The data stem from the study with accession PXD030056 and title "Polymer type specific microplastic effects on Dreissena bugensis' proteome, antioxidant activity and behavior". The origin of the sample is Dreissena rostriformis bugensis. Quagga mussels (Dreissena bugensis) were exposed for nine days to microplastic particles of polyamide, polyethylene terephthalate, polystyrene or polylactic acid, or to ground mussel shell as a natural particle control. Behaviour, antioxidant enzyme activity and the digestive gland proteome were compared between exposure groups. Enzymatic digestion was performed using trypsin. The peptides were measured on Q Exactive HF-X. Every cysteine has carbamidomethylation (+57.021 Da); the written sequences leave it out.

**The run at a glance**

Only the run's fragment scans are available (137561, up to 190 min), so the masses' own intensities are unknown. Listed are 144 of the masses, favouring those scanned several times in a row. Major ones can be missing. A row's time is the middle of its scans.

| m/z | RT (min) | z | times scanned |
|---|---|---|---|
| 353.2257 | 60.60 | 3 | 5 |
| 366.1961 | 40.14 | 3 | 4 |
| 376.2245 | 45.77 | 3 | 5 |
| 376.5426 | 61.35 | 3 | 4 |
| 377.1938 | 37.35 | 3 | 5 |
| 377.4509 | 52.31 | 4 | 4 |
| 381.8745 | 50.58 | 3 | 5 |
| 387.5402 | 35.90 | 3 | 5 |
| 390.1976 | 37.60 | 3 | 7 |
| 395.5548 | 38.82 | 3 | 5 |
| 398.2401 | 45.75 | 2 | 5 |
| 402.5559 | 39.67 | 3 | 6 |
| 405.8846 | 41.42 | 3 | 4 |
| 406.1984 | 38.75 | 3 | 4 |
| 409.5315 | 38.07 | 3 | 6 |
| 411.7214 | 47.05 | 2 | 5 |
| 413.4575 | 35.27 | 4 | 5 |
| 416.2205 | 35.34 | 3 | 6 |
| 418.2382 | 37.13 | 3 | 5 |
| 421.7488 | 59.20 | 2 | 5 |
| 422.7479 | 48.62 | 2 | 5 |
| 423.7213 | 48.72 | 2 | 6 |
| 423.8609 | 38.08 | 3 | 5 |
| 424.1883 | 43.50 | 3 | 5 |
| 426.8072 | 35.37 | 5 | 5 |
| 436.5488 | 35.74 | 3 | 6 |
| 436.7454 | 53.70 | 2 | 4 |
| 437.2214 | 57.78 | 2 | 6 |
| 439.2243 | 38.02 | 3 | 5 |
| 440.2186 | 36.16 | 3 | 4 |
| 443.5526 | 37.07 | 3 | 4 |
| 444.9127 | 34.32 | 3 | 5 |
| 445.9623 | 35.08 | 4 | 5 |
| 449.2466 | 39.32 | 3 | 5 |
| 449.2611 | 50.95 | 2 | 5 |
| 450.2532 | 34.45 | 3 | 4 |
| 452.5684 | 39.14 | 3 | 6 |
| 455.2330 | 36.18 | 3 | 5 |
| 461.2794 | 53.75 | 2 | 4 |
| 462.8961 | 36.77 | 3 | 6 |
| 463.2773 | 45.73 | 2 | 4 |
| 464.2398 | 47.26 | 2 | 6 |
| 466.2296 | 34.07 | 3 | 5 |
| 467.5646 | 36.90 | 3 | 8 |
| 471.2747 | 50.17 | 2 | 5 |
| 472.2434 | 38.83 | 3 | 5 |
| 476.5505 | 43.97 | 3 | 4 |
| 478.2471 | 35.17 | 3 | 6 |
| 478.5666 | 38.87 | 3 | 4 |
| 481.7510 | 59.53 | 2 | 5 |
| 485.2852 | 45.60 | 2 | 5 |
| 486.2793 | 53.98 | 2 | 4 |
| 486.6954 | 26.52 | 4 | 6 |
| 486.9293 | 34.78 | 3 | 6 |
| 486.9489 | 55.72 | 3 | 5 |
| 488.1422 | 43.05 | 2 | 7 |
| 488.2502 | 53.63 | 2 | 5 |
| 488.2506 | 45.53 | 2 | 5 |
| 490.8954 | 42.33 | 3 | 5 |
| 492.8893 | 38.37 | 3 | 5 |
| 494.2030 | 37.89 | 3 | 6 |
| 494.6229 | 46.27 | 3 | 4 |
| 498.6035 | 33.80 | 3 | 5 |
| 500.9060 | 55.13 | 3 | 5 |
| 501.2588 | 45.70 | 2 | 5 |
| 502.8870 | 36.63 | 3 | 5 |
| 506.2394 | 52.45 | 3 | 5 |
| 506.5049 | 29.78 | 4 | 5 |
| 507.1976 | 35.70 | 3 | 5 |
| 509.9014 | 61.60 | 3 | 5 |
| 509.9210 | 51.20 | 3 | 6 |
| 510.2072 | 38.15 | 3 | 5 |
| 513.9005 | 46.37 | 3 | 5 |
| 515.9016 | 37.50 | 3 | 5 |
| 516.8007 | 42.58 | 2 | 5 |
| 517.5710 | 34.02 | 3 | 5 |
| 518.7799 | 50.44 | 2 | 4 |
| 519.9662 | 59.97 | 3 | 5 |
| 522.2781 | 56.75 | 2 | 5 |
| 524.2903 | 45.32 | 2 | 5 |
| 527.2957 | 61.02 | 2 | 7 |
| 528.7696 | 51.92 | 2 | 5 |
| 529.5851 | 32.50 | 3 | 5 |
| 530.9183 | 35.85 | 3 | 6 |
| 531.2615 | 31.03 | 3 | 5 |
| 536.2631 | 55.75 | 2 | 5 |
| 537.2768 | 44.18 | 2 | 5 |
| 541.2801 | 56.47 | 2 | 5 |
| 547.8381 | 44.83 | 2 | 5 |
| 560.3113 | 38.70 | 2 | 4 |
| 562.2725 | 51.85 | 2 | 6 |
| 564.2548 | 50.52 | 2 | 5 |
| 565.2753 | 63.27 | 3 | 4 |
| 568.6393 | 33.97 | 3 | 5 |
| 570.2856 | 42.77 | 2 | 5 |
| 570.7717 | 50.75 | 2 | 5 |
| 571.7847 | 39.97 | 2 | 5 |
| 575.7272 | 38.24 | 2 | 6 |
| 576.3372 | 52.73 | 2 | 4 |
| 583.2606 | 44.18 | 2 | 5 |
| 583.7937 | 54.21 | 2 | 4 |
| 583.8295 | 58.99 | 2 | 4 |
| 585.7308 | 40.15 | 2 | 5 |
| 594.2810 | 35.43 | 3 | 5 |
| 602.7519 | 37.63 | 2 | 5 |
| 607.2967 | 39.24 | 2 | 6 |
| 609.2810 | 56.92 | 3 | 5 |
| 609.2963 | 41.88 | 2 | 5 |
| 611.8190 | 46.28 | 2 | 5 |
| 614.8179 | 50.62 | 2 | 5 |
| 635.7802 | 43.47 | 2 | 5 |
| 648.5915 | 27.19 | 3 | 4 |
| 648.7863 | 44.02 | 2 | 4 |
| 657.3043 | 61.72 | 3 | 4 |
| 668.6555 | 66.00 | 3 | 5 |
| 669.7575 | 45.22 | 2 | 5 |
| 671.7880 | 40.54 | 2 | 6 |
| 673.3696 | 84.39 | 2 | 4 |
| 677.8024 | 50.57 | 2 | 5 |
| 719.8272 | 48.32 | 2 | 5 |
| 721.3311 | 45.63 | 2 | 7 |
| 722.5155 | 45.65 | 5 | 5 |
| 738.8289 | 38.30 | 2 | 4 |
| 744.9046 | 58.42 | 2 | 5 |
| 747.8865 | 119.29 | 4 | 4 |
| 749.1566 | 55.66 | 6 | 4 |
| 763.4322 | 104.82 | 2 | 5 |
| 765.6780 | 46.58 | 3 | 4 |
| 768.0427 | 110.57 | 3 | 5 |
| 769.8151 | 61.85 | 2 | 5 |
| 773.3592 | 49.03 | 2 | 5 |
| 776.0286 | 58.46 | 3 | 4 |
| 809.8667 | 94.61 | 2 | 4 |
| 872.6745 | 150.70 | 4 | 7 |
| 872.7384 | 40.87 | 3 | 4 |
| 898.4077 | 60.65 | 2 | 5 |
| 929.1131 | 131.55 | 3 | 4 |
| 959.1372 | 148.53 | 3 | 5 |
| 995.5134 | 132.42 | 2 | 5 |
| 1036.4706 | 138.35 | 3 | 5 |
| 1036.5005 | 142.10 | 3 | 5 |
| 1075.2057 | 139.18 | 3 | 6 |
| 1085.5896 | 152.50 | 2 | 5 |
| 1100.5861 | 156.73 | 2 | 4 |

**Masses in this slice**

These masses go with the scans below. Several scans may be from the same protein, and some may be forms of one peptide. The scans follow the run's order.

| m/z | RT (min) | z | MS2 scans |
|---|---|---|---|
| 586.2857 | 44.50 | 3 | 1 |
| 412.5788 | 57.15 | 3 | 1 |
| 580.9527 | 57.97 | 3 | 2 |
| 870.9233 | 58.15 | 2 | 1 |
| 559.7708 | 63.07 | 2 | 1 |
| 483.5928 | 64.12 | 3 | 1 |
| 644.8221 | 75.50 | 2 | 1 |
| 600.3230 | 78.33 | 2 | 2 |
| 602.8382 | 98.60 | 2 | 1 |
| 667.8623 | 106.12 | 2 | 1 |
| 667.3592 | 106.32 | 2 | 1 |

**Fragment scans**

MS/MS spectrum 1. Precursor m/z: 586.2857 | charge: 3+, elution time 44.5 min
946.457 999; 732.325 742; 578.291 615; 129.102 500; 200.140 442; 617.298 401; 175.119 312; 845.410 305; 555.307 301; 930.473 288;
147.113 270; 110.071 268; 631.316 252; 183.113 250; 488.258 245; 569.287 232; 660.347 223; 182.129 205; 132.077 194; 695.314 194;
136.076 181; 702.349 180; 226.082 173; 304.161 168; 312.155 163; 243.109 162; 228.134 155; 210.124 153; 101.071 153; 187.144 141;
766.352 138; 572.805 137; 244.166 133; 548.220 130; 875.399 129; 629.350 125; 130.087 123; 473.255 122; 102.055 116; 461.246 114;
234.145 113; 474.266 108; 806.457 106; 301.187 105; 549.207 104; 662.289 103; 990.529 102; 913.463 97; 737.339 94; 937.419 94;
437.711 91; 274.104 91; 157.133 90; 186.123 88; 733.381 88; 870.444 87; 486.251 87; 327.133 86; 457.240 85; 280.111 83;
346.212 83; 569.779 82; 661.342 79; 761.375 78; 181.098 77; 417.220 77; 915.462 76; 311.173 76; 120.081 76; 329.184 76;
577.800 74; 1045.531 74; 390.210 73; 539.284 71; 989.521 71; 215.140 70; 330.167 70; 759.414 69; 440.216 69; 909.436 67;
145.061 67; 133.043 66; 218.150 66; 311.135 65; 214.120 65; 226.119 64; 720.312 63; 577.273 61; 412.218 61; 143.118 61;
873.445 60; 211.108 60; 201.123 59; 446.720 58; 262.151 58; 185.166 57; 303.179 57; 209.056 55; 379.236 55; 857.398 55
Interpreted peaks:
* 175.119 = y1 +R
* 303.179 = y2 +Q
* 461.246 = y4 +SA
* 695.314 = y6 +SM[Oxidation]
* 766.352 = y7 +A
* 243.109 = b2 +QN
* 446.720 = b8++
* 631.316 = y6-CH4SO
* 702.349 = y7-CH4SO
* 915.462 = y9-CH4SO
* 226.082 = b2-NH3
* 548.220 = b5-H2O
* 549.207 = b5-NH3
* 662.289 = b6-NH3
* 875.399 = b8-NH3
* 437.711 = b8-H2O++
* 101.071 = a1
* 102.055 = immonium E
* 110.071 = immonium H
Peptide call: QNEGHIVNVASM[Oxidation]SAQR, 0.90
From: Short-chain dehydrogenase/reductase 3 (DPMN_072028, A0A9D3Z7U1, Dreissena polymorpha)

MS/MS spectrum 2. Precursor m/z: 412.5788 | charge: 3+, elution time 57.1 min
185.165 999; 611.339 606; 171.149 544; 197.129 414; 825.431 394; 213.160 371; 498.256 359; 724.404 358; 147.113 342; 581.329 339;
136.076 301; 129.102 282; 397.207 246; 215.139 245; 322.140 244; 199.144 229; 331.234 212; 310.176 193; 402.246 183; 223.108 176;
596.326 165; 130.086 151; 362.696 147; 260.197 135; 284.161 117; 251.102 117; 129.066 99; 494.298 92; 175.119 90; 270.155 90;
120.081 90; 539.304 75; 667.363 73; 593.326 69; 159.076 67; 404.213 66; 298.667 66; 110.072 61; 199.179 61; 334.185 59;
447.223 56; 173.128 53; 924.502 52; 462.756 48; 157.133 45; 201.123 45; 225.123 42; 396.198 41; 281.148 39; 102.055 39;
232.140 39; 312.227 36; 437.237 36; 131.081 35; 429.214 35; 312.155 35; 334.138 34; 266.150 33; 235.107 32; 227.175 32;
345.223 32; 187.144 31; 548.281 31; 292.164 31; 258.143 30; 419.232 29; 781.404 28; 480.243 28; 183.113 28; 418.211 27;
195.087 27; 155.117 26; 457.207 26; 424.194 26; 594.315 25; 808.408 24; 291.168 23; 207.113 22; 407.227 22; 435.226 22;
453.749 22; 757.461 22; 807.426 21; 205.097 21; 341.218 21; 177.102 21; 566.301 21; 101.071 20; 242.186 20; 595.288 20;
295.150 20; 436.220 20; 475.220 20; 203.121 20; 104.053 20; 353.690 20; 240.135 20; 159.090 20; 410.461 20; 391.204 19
Interpreted peaks:
* 175.119 = y1 +R
* 232.140 = y2 +G
* 345.223 = y3 +I
* 402.246 = y4 +G
* 539.304 = y5 +H
* 270.155 = y5++
* 596.326 = y6 +G
* 298.667 = y6++
* 667.363 = y7 +A
* 334.185 = y7++
* 362.696 = y8++ +G
* 825.431 = y9 +T
* 924.502 = y10 +V
* 462.756 = y10++
* 199.144 = b2 +VV
* 312.227 = b3 +L
* 807.426 = y9-H2O
* 808.408 = y9-NH3
* 404.213 = y9-H2O++
* 453.749 = y10-H2O++
* 171.149 = a2
* 240.135 = int(VTG-H2O)
* 258.143 = int(VTG)
* 110.072 = immonium H
Peptide call: VVLVTGAGHGIGR, 0.99
From: Short-chain dehydrogenase/reductase 3 (DPMN_072028, A0A9D3Z7U1, Dreissena polymorpha)

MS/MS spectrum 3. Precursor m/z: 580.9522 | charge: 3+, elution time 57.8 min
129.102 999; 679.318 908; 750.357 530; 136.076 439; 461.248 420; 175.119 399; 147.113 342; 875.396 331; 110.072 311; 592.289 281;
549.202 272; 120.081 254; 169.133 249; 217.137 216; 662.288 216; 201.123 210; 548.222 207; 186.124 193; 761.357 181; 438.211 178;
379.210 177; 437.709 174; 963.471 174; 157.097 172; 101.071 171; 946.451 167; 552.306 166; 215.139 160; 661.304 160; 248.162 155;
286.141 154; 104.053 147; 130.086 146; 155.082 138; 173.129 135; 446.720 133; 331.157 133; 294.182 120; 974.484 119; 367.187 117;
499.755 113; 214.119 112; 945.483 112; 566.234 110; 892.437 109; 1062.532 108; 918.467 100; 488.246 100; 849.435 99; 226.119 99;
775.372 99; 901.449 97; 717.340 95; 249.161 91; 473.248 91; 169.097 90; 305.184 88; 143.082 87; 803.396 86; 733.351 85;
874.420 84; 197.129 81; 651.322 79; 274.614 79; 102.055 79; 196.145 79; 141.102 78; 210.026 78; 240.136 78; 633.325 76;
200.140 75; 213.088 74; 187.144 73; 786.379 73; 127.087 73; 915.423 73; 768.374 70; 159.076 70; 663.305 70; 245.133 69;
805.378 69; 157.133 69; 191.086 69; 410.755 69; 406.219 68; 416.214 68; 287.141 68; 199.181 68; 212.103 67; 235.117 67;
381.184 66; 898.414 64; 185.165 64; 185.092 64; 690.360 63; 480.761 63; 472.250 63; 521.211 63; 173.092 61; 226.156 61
Against scan 1, the neutral mass is about 16.00 Da lighter. Shared peaks include scan 1's b8++, y1 and y4. Shifted by that mass: that scan's y7 to 750.357.
Interpreted peaks:
* 175.119 = y1 +R
* 461.248 = y4 +SAQ
* 592.289 = y5 +M
* 750.357 = y7 +AS
* 849.435 = y8 +V
* 963.471 = y9 +N
* 566.234 = b5
* 679.318 = b6 +I
* 892.437 = b8 +VN
* 446.720 = b8++
* 1062.532 = b10 +VA
* 416.214 = y8-H2O++
* 946.451 = y9-NH3
* 548.222 = b5-H2O
* 549.202 = b5-NH3
* 274.614 = b5-H2O++
* 661.304 = b6-H2O
* 662.288 = b6-NH3
* 331.157 = b6-H2O++
* 761.357 = b7-NH3
* 381.184 = b7-NH3++
* 874.420 = b8-H2O
* 875.396 = b8-NH3
* 437.709 = b8-H2O++
* 438.211 = b8-NH3++
* 101.071 = a1
* 651.322 = a6
* 159.076 = int(AS)
* 186.124 = int(VN-CO)
* 214.119 = int(VN)
* 102.055 = immonium E
* 104.053 = immonium M
* 110.072 = immonium H
Peptide call: QNEGHIVNVASMSAQR, 0.99
From: Short-chain dehydrogenase/reductase 3 (DPMN_072028, A0A9D3Z7U1, Dreissena polymorpha)

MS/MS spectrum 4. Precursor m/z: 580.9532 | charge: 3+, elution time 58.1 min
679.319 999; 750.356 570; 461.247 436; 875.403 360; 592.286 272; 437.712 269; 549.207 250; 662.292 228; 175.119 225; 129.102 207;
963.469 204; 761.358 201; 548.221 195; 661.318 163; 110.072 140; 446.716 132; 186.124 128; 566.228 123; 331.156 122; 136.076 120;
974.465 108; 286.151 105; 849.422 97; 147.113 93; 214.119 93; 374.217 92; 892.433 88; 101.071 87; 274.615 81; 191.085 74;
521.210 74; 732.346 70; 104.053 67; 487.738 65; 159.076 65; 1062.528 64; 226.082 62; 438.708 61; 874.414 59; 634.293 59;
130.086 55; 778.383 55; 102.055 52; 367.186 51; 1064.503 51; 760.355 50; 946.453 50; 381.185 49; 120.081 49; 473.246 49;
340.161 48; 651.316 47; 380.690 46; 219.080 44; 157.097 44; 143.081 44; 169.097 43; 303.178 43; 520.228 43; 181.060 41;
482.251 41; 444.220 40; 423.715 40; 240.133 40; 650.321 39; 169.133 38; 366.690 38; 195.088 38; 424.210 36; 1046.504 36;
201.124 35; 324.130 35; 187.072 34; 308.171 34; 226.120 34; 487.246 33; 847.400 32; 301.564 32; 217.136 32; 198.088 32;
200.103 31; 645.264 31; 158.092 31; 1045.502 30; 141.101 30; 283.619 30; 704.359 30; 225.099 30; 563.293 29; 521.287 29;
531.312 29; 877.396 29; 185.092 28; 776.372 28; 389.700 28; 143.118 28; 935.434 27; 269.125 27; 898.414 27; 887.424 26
The same precursor as scan 3 and at about the same time. Shared peaks include that scan's b8++, b10, y1, y4, y5, y7, y8 and y9.
Interpreted peaks:
* 175.119 = y1 +R
* 303.178 = y2 +Q
* 374.217 = y3 +A
* 461.247 = y4 +S
* 592.286 = y5 +M
* 750.356 = y7 +AS
* 849.422 = y8 +V
* 963.469 = y9 +N
* 566.228 = b5
* 283.619 = b5++
* 679.319 = b6 +I
* 340.161 = b6++
* 778.383 = b7 +V
* 389.700 = b7++
* 892.433 = b8 +N
* 446.716 = b8++
* 1062.528 = b10 +VA
* 158.092 = y1-NH3
* 286.151 = y2-NH3
* 444.220 = y4-NH3
* 732.346 = y7-H2O
* 225.099 = b2-H2O
* 226.082 = b2-NH3
* 548.221 = b5-H2O
* 549.207 = b5-NH3
* 274.615 = b5-H2O++
* 662.292 = b6-NH3
* 331.156 = b6-H2O++
* 761.358 = b7-NH3
* 380.690 = b7-H2O++
* 381.185 = b7-NH3++
* 874.414 = b8-H2O
* 875.403 = b8-NH3
* 437.712 = b8-H2O++
* 974.465 = b9-NH3
* 487.246 = b9-H2O++
* 487.738 = b9-NH3++
* 1045.502 = b10-NH3
* 101.071 = a1
* 159.076 = int(AS)
* 186.124 = int(VN-CO)
* 187.072 = int(EG)
* 191.085 = int(SM-CO)
* 195.088 = int(GH)
* 200.103 = int(AQ)
* 214.119 = int(VN)
* 219.080 = int(SM)
* 308.171 = int(GHI)
* 324.130 = int(EGH)
* 102.055 = immonium E
* 104.053 = immonium M
* 110.072 = immonium H
* 1046.504 = b10-NH3 iso1
Peptide call: QNEGHIVNVASMSAQR, 0.99
From: Short-chain dehydrogenase/reductase 3 (DPMN_072028, A0A9D3Z7U1, Dreissena polymorpha)

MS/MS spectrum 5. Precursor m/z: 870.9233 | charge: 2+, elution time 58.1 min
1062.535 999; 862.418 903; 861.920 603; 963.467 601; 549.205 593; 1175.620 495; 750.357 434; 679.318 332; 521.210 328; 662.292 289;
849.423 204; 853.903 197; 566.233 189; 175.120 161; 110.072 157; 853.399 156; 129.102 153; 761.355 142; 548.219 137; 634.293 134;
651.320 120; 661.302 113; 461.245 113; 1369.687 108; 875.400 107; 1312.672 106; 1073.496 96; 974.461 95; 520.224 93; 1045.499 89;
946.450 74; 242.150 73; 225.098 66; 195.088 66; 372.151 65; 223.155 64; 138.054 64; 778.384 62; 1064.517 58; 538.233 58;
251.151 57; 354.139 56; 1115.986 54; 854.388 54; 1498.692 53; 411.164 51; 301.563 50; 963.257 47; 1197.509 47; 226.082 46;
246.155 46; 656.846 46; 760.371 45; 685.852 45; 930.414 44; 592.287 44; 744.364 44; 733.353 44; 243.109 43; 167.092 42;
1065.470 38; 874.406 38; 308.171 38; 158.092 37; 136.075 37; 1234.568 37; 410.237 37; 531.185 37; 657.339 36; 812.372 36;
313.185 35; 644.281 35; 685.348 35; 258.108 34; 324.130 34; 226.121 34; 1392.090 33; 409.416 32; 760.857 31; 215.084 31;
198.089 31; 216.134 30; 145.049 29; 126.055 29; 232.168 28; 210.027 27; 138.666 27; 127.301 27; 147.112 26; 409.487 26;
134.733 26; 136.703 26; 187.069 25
Same neutral mass as scan 3, at another charge and at about the same time. The peaks in common include that scan's b6, b10, y1, y4, y5, y7, y8 and y9.
Interpreted peaks:
* 175.120 = y1 +R
* 461.245 = y4 +SAQ
* 592.287 = y5 +M
* 750.357 = y7 +AS
* 849.423 = y8 +V
* 963.467 = y9 +N
* 1175.620 = y11 +IV
* 1312.672 = y12 +H
* 656.846 = y12++
* 1369.687 = y13 +G
* 685.348 = y13++
* 243.109 = b2 +QN
* 372.151 = b3 +E
* 566.233 = b5 +GH
* 679.318 = b6 +I
* 778.384 = b7 +V
* 1062.535 = b10 +NVA
* 158.092 = y1-NH3
* 946.450 = y9-NH3
* 225.098 = b2-H2O
* 226.082 = b2-NH3
* 354.139 = b3-H2O
* 411.164 = b4-H2O
* 548.219 = b5-H2O
* 549.205 = b5-NH3
* 661.302 = b6-H2O
* 662.292 = b6-NH3
* 760.371 = b7-H2O
* 761.355 = b7-NH3
* 874.406 = b8-H2O
* 875.400 = b8-NH3
* 974.461 = b9-NH3
* 1045.499 = b10-NH3
* 538.233 = a5
* 651.320 = a6
* 861.920 = precursor-H2O++
* 862.418 = precursor-NH3++
* 167.092 = int(GH-CO)
* 187.069 = int(EG)
* 195.088 = int(GH)
* 223.155 = int(HI-CO)
* 251.151 = int(HI)
* 308.171 = int(GHI)
* 313.185 = int(VNV)
* 324.130 = int(EGH)
* 110.072 = immonium H
* 685.852 = y13++ iso1
Peptide call: QNEGHIVNVASMSAQR, 0.99
From: Short-chain dehydrogenase/reductase 3 (DPMN_072028, A0A9D3Z7U1, Dreissena polymorpha)

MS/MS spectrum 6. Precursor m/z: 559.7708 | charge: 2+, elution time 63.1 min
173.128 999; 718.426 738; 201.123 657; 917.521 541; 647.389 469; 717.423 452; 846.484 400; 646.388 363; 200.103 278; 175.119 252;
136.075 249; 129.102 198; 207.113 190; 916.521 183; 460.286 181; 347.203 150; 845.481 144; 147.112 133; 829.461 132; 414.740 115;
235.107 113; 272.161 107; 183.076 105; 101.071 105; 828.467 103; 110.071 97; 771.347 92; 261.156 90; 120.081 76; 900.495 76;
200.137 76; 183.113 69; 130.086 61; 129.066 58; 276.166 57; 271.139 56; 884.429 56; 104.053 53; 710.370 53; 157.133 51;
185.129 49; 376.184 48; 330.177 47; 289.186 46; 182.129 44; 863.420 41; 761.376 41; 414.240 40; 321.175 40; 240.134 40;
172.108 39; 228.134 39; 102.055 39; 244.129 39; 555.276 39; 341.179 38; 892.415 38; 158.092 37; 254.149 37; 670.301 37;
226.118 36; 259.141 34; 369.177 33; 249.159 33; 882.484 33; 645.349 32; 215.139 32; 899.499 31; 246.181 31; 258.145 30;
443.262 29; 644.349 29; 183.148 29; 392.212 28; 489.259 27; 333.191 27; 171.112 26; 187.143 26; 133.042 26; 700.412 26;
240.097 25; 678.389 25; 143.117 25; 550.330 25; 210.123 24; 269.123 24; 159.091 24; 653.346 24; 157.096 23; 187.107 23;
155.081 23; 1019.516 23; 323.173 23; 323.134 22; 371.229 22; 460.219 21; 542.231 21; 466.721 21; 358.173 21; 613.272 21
Interpreted peaks:
* 147.112 = y1 +K
* 321.175 = y3 +SS
* 392.212 = y4 +A
* 555.276 = y5 +Y
* 670.301 = y6 +D
* 771.347 = y7 +T
* 884.429 = y8 +L
* 235.107 = b2 +AY
* 129.102 = y1-H2O
* 130.086 = y1-NH3
* 330.177 = b3-H2O
* 207.113 = a2
* 136.075 = immonium Y
Peptide call: AYLTDYASSK, 0.90
From: Short-chain dehydrogenase/reductase 3 (DPMN_072028, A0A9D3Z7U1, Dreissena polymorpha)

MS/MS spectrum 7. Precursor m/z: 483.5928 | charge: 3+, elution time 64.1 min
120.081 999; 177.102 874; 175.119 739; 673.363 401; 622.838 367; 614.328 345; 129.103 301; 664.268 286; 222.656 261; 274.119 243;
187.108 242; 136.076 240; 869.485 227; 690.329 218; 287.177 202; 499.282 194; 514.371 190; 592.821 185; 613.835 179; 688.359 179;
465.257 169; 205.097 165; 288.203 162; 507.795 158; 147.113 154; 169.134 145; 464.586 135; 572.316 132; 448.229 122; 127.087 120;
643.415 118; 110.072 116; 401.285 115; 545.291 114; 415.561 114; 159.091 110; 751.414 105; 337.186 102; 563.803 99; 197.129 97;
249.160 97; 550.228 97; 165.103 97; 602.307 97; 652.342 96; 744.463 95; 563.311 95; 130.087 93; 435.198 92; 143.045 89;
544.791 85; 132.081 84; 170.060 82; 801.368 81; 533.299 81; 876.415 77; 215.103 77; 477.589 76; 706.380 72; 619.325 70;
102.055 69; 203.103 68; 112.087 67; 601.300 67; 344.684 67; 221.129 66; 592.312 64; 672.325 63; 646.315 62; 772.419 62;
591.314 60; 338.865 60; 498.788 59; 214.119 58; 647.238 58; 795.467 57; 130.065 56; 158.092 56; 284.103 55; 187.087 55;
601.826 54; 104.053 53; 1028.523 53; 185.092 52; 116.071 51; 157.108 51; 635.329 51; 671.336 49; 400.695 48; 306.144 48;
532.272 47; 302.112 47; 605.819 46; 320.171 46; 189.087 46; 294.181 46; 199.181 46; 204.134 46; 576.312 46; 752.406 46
Interpreted peaks:
* 175.119 = y1 +R
* 222.656 = y3++ +LR
* 287.177 = y4++ +E
* 507.795 = y8++
* 572.316 = y9++ +Q[Deamidated]
* 622.838 = y10++ +T
* 415.561 = y10+++
* 464.586 = y11+++ +F
* 205.097 = b2 +GF
* 306.144 = b3 +T
* 876.415 = b8
* 157.108 = y1-H2O
* 158.092 = y1-NH3
* 498.788 = y8-H2O++
* 499.282 = y8-NH3++
* 563.311 = y9-H2O++
* 563.803 = y9-NH3++
* 613.835 = y10-H2O++
* 614.328 = y10-NH3++
* 187.087 = b2-H2O
* 177.102 = a2
* 477.589 = precursor-H2O+++
* 102.055 = immonium E
* 112.087 = immonium R-NH3
* 120.081 = immonium F
Peptide call: GFTQ[Deamidated]GLRDELRR, 0.99
From: Short-chain dehydrogenase/reductase 3 (DPMN_072028, A0A9D3Z7U1, Dreissena polymorpha)

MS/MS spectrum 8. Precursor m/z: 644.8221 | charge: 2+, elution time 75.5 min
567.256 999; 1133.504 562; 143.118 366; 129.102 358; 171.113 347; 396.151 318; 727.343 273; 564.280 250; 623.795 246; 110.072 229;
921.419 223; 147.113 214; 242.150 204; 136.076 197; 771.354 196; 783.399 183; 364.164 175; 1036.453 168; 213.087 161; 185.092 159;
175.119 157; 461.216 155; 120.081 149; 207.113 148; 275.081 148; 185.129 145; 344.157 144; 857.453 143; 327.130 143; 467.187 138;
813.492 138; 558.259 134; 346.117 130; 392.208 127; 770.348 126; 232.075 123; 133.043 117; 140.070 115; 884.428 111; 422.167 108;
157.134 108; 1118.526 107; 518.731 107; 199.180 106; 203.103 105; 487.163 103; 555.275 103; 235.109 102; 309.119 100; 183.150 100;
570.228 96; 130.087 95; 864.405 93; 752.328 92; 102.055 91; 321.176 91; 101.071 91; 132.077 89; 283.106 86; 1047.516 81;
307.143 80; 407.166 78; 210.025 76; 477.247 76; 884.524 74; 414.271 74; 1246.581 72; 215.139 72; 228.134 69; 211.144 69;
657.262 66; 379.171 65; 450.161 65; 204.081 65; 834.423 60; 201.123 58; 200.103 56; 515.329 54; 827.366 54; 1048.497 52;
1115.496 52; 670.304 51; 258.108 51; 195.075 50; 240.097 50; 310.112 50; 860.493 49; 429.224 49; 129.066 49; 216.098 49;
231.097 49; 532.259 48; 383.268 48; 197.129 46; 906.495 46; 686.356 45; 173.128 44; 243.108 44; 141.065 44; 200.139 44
Compared with scan 6, the neutral mass is about 170.10 Da heavier. Recurring here: that scan's y1, y3, y4, y5, y6, y7 and y8.
Interpreted peaks:
* 147.113 = y1 +K
* 321.176 = y3 +SS
* 392.208 = y4 +A
* 555.275 = y5 +Y
* 670.304 = y6 +D
* 771.354 = y7 +T
* 884.428 = y8 +L
* 1047.516 = y9 +Y
* 1118.526 = y10 +A
* 171.113 = b2 +AV
* 242.150 = b3 +A
* 129.102 = y1-H2O
* 130.087 = y1-NH3
* 143.118 = a2
* 136.076 = immonium Y
Peptide call: AVAYLTDYASSK, 0.99
From: Short-chain dehydrogenase/reductase 3 (DPMN_072028, A0A9D3Z7U1, Dreissena polymorpha)

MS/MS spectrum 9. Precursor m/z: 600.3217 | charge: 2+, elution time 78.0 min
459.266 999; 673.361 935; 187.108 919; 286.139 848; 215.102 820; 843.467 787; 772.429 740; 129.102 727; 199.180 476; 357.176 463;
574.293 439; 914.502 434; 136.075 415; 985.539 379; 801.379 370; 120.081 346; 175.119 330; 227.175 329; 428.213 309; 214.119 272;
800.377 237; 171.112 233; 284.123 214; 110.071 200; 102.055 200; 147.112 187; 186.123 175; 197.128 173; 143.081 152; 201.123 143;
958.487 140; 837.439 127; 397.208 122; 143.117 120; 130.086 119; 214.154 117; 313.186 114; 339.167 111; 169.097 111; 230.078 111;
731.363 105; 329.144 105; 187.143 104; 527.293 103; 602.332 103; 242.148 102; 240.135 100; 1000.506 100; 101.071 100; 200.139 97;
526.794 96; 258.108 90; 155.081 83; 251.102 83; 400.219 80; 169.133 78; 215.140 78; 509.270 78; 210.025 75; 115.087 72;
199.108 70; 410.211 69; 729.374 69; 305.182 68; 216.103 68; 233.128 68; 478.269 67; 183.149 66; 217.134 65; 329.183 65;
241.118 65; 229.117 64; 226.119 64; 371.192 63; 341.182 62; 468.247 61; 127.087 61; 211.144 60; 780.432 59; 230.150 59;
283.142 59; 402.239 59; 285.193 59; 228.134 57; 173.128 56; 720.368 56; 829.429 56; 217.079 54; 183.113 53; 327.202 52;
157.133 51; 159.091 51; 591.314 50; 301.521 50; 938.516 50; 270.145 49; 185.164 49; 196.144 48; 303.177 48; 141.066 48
Interpreted peaks:
* 175.119 = y1 +R
* 303.177 = y2 +Q
* 459.266 = y4 +GV
* 574.293 = y5 +D
* 673.361 = y6 +V
* 772.429 = y7 +V
* 843.467 = y8 +A
* 914.502 = y9 +A
* 985.539 = y10 +A
* 215.102 = b2 +DV
* 286.139 = b3 +A
* 357.176 = b4 +A
* 428.213 = b5 +A
* 339.167 = b4-H2O
* 509.270 = b6-H2O
* 187.108 = a2
* 329.183 = a4
* 400.219 = a5
* 591.314 = precursor-H2O++
* 115.087 = int(AA-CO)
* 143.081 = int(AA)
* 143.117 = int(VA-CO)
* 171.112 = int(VA)
* 200.139 = int(VQ-CO)
* 214.119 = int(AAA)
* 228.134 = int(VQ)
* 242.148 = int(VAA)
* 313.186 = int(VAAA)
* 371.192 = int(VVDG)
* 101.071 = immonium Q
Peptide call: DVAAAVVDGVQR, 0.99
From: Short-chain dehydrogenase/reductase 3 (DPMN_072028, A0A9D3Z7U1, Dreissena polymorpha)

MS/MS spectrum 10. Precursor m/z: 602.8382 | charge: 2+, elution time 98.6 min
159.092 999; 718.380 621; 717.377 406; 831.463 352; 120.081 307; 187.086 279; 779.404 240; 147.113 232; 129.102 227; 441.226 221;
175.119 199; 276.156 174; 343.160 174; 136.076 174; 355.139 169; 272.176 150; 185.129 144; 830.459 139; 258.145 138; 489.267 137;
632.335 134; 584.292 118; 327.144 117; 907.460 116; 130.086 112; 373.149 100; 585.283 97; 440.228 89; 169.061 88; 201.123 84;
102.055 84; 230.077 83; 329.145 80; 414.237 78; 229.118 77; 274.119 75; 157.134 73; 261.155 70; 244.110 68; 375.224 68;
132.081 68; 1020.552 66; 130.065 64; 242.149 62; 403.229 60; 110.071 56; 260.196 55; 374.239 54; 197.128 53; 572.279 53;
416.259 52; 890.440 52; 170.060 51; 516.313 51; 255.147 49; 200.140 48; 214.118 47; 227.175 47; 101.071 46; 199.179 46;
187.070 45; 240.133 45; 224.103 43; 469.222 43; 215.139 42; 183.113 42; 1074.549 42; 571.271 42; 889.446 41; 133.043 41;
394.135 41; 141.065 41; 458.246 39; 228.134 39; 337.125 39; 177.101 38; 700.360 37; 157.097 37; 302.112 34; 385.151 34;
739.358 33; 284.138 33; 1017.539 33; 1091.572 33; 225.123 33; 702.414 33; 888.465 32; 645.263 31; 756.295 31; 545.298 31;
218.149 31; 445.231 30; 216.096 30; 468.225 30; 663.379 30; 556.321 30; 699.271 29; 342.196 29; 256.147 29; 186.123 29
Interpreted peaks:
* 175.119 = y1 +R
* 416.259 = y4 +IGA
* 545.298 = y5 +E
* 632.335 = y6 +S
* 779.404 = y7 +F
* 907.460 = y8 +Q
* 1020.552 = y9 +L
* 1091.572 = y10 +A
* 185.129 = b2 +LA
* 889.446 = y8-H2O
* 890.440 = y8-NH3
* 445.231 = y8-H2O++
* 1074.549 = y10-NH3
* 556.321 = b5-NH3
* 157.134 = a2
* 101.071 = immonium Q
* 102.055 = immonium E
* 120.081 = immonium F
Peptide call: LALQFSEIGAR, 0.99
From: Short-chain dehydrogenase/reductase 3 (DPMN_072028, A0A9D3Z7U1, Dreissena polymorpha)

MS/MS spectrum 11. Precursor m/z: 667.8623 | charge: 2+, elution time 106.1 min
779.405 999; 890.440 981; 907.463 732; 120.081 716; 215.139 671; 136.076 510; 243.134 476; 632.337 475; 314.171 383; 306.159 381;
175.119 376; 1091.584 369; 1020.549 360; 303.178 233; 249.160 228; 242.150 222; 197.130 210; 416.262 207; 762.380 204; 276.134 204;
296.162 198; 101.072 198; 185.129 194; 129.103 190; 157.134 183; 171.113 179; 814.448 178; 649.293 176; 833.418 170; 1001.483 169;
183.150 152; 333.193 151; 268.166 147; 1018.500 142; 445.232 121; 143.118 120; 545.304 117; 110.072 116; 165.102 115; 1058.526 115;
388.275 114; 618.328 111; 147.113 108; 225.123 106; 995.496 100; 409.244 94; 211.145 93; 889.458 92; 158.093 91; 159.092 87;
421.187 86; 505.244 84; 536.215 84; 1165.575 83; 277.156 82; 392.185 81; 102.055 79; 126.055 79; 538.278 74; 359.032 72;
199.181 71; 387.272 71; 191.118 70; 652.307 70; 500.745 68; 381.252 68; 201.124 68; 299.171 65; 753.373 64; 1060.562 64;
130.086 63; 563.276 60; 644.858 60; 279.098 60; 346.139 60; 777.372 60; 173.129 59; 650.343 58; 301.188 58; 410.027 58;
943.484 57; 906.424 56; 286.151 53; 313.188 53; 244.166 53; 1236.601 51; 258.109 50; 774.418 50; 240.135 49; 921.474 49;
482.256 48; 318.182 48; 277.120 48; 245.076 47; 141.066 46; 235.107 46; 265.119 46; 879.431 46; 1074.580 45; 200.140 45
Interpreted peaks:
* 175.119 = y1 +R
* 303.178 = y3 +GA
* 416.262 = y4 +I
* 545.304 = y5 +E
* 632.337 = y6 +S
* 779.405 = y7 +F
* 907.463 = y8 +Q
* 1020.549 = y9 +L
* 1091.584 = y10 +A
* 243.134 = b2 +EL
* 314.171 = b3 +A
* 158.093 = y1-NH3
* 286.151 = y3-NH3
* 762.380 = y7-NH3
* 889.458 = y8-H2O
* 890.440 = y8-NH3
* 445.232 = y8-H2O++
* 225.123 = b2-H2O
* 296.162 = b3-H2O
* 409.244 = b4-H2O
* 102.055 = a1
* 215.139 = a2
* 143.118 = int(IG-CO)
* 157.134 = int(LA-CO)
* 171.113 = int(IG)
* 185.129 = int(LA)
* 235.107 = int(FS)
* 242.150 = int(LQ)
* 276.134 = int(QF)
* 313.188 = int(ALQ)
* 101.072 = immonium Q
* 120.081 = immonium F
Peptide call: ELALQFSEIGAR as its M+1 isotope, 0.99
From: Short-chain dehydrogenase/reductase 3 (DPMN_072028, A0A9D3Z7U1, Dreissena polymorpha)

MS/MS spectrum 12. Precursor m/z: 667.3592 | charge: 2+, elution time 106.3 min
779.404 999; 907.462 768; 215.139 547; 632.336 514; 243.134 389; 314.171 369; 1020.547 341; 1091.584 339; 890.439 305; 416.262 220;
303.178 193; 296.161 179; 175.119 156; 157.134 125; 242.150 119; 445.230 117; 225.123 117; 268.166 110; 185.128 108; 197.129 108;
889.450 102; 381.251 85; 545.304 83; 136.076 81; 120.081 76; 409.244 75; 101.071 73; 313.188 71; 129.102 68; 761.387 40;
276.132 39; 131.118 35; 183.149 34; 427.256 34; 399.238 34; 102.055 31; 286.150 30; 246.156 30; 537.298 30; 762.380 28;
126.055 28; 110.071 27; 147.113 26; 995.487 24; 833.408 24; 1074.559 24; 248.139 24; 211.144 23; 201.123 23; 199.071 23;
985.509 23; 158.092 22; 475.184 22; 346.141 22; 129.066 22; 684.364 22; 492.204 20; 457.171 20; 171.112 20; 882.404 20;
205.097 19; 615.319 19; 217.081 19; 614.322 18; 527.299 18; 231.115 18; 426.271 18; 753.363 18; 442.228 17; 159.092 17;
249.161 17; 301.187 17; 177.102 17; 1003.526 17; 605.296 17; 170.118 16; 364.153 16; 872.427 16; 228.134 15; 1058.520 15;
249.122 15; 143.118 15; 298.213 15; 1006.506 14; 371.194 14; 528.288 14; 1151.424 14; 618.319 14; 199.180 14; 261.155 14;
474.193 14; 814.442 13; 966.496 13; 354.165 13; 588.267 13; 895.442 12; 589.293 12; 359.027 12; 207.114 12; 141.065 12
Compared with scan 10, the neutral mass is about 129.04 Da heavier. The peaks in common include that scan's y1, y4, y5, y6, y7, y8, y9 and y10. Shifted by that mass: that scan's b2 to 314.171 (b3 here).
Interpreted peaks:
* 175.119 = y1 +R
* 246.156 = y2 +A
* 303.178 = y3 +G
* 416.262 = y4 +I
* 545.304 = y5 +E
* 632.336 = y6 +S
* 779.404 = y7 +F
* 907.462 = y8 +Q
* 1020.547 = y9 +L
* 1091.584 = y10 +A
* 243.134 = b2 +EL
* 314.171 = b3 +A
* 427.256 = b4 +L
* 158.092 = y1-NH3
* 286.150 = y3-NH3
* 399.238 = y4-NH3
* 527.299 = y5-H2O
* 614.322 = y6-H2O
* 761.387 = y7-H2O
* 762.380 = y7-NH3
* 889.450 = y8-H2O
* 890.439 = y8-NH3
* 445.230 = y8-H2O++
* 1003.526 = y9-NH3
* 1074.559 = y10-NH3
* 225.123 = b2-H2O
* 296.161 = b3-H2O
* 409.244 = b4-H2O
* 537.298 = b5-H2O
* 102.055 = a1
* 215.139 = a2
* 129.066 = int(GA)
* 143.118 = int(IG-CO)
* 157.134 = int(LA-CO)
* 171.112 = int(IG)
* 185.128 = int(LA)
* 199.071 = int(SE-H2O)
* 217.081 = int(SE)
* 242.150 = int(LQ)
* 248.139 = int(QF-CO)
* 276.132 = int(QF)
* 298.213 = int(LAL)
* 313.188 = int(ALQ)
* 346.141 = int(FSE-H2O)
* 364.153 = int(FSE)
* 371.194 = int(EIGA)
* 426.271 = int(LALQ)
* 101.071 = immonium Q
* 120.081 = immonium F
Peptide call: ELALQFSEIGAR, 0.99
From: Short-chain dehydrogenase/reductase 3 (DPMN_072028, A0A9D3Z7U1, Dreissena polymorpha)

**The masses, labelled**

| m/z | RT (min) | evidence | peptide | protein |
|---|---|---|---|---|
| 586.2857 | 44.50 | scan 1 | QNEGHIVNVASM[Oxidation]SAQR | Short-chain dehydrogenase/reductase 3 (A0A9D3Z7U1) |
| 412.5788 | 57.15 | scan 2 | VVLVTGAGHGIGR | Short-chain dehydrogenase/reductase 3 (A0A9D3Z7U1) |
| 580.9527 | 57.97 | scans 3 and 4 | QNEGHIVNVASMSAQR | Short-chain dehydrogenase/reductase 3 (A0A9D3Z7U1) |
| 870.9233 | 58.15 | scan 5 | QNEGHIVNVASMSAQR | Short-chain dehydrogenase/reductase 3 (A0A9D3Z7U1) |
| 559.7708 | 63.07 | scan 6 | AYLTDYASSK | Short-chain dehydrogenase/reductase 3 (A0A9D3Z7U1) |
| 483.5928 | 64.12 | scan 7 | GFTQ[Deamidated]GLRDELRR | Short-chain dehydrogenase/reductase 3 (A0A9D3Z7U1) |
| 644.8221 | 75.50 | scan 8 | AVAYLTDYASSK | Short-chain dehydrogenase/reductase 3 (A0A9D3Z7U1) |
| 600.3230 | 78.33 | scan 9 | DVAAAVVDGVQR | Short-chain dehydrogenase/reductase 3 (A0A9D3Z7U1) |
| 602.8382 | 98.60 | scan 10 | LALQFSEIGAR | Short-chain dehydrogenase/reductase 3 (A0A9D3Z7U1) |
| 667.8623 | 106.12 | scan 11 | ELALQFSEIGAR as its M+1 isotope | Short-chain dehydrogenase/reductase 3 (A0A9D3Z7U1) |
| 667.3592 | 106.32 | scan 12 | ELALQFSEIGAR | Short-chain dehydrogenase/reductase 3 (A0A9D3Z7U1) |

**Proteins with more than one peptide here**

- Scans 1, 2, 3, 4, 5, 6, 7, 8, 9, 10, 11 and 12: 8 peptides of Short-chain dehydrogenase/reductase 3 (DPMN_072028, A0A9D3Z7U1, Dreissena polymorpha). These scans cover residues 14-38, 138-165, 170-181 and 216-227 of its 273 residues.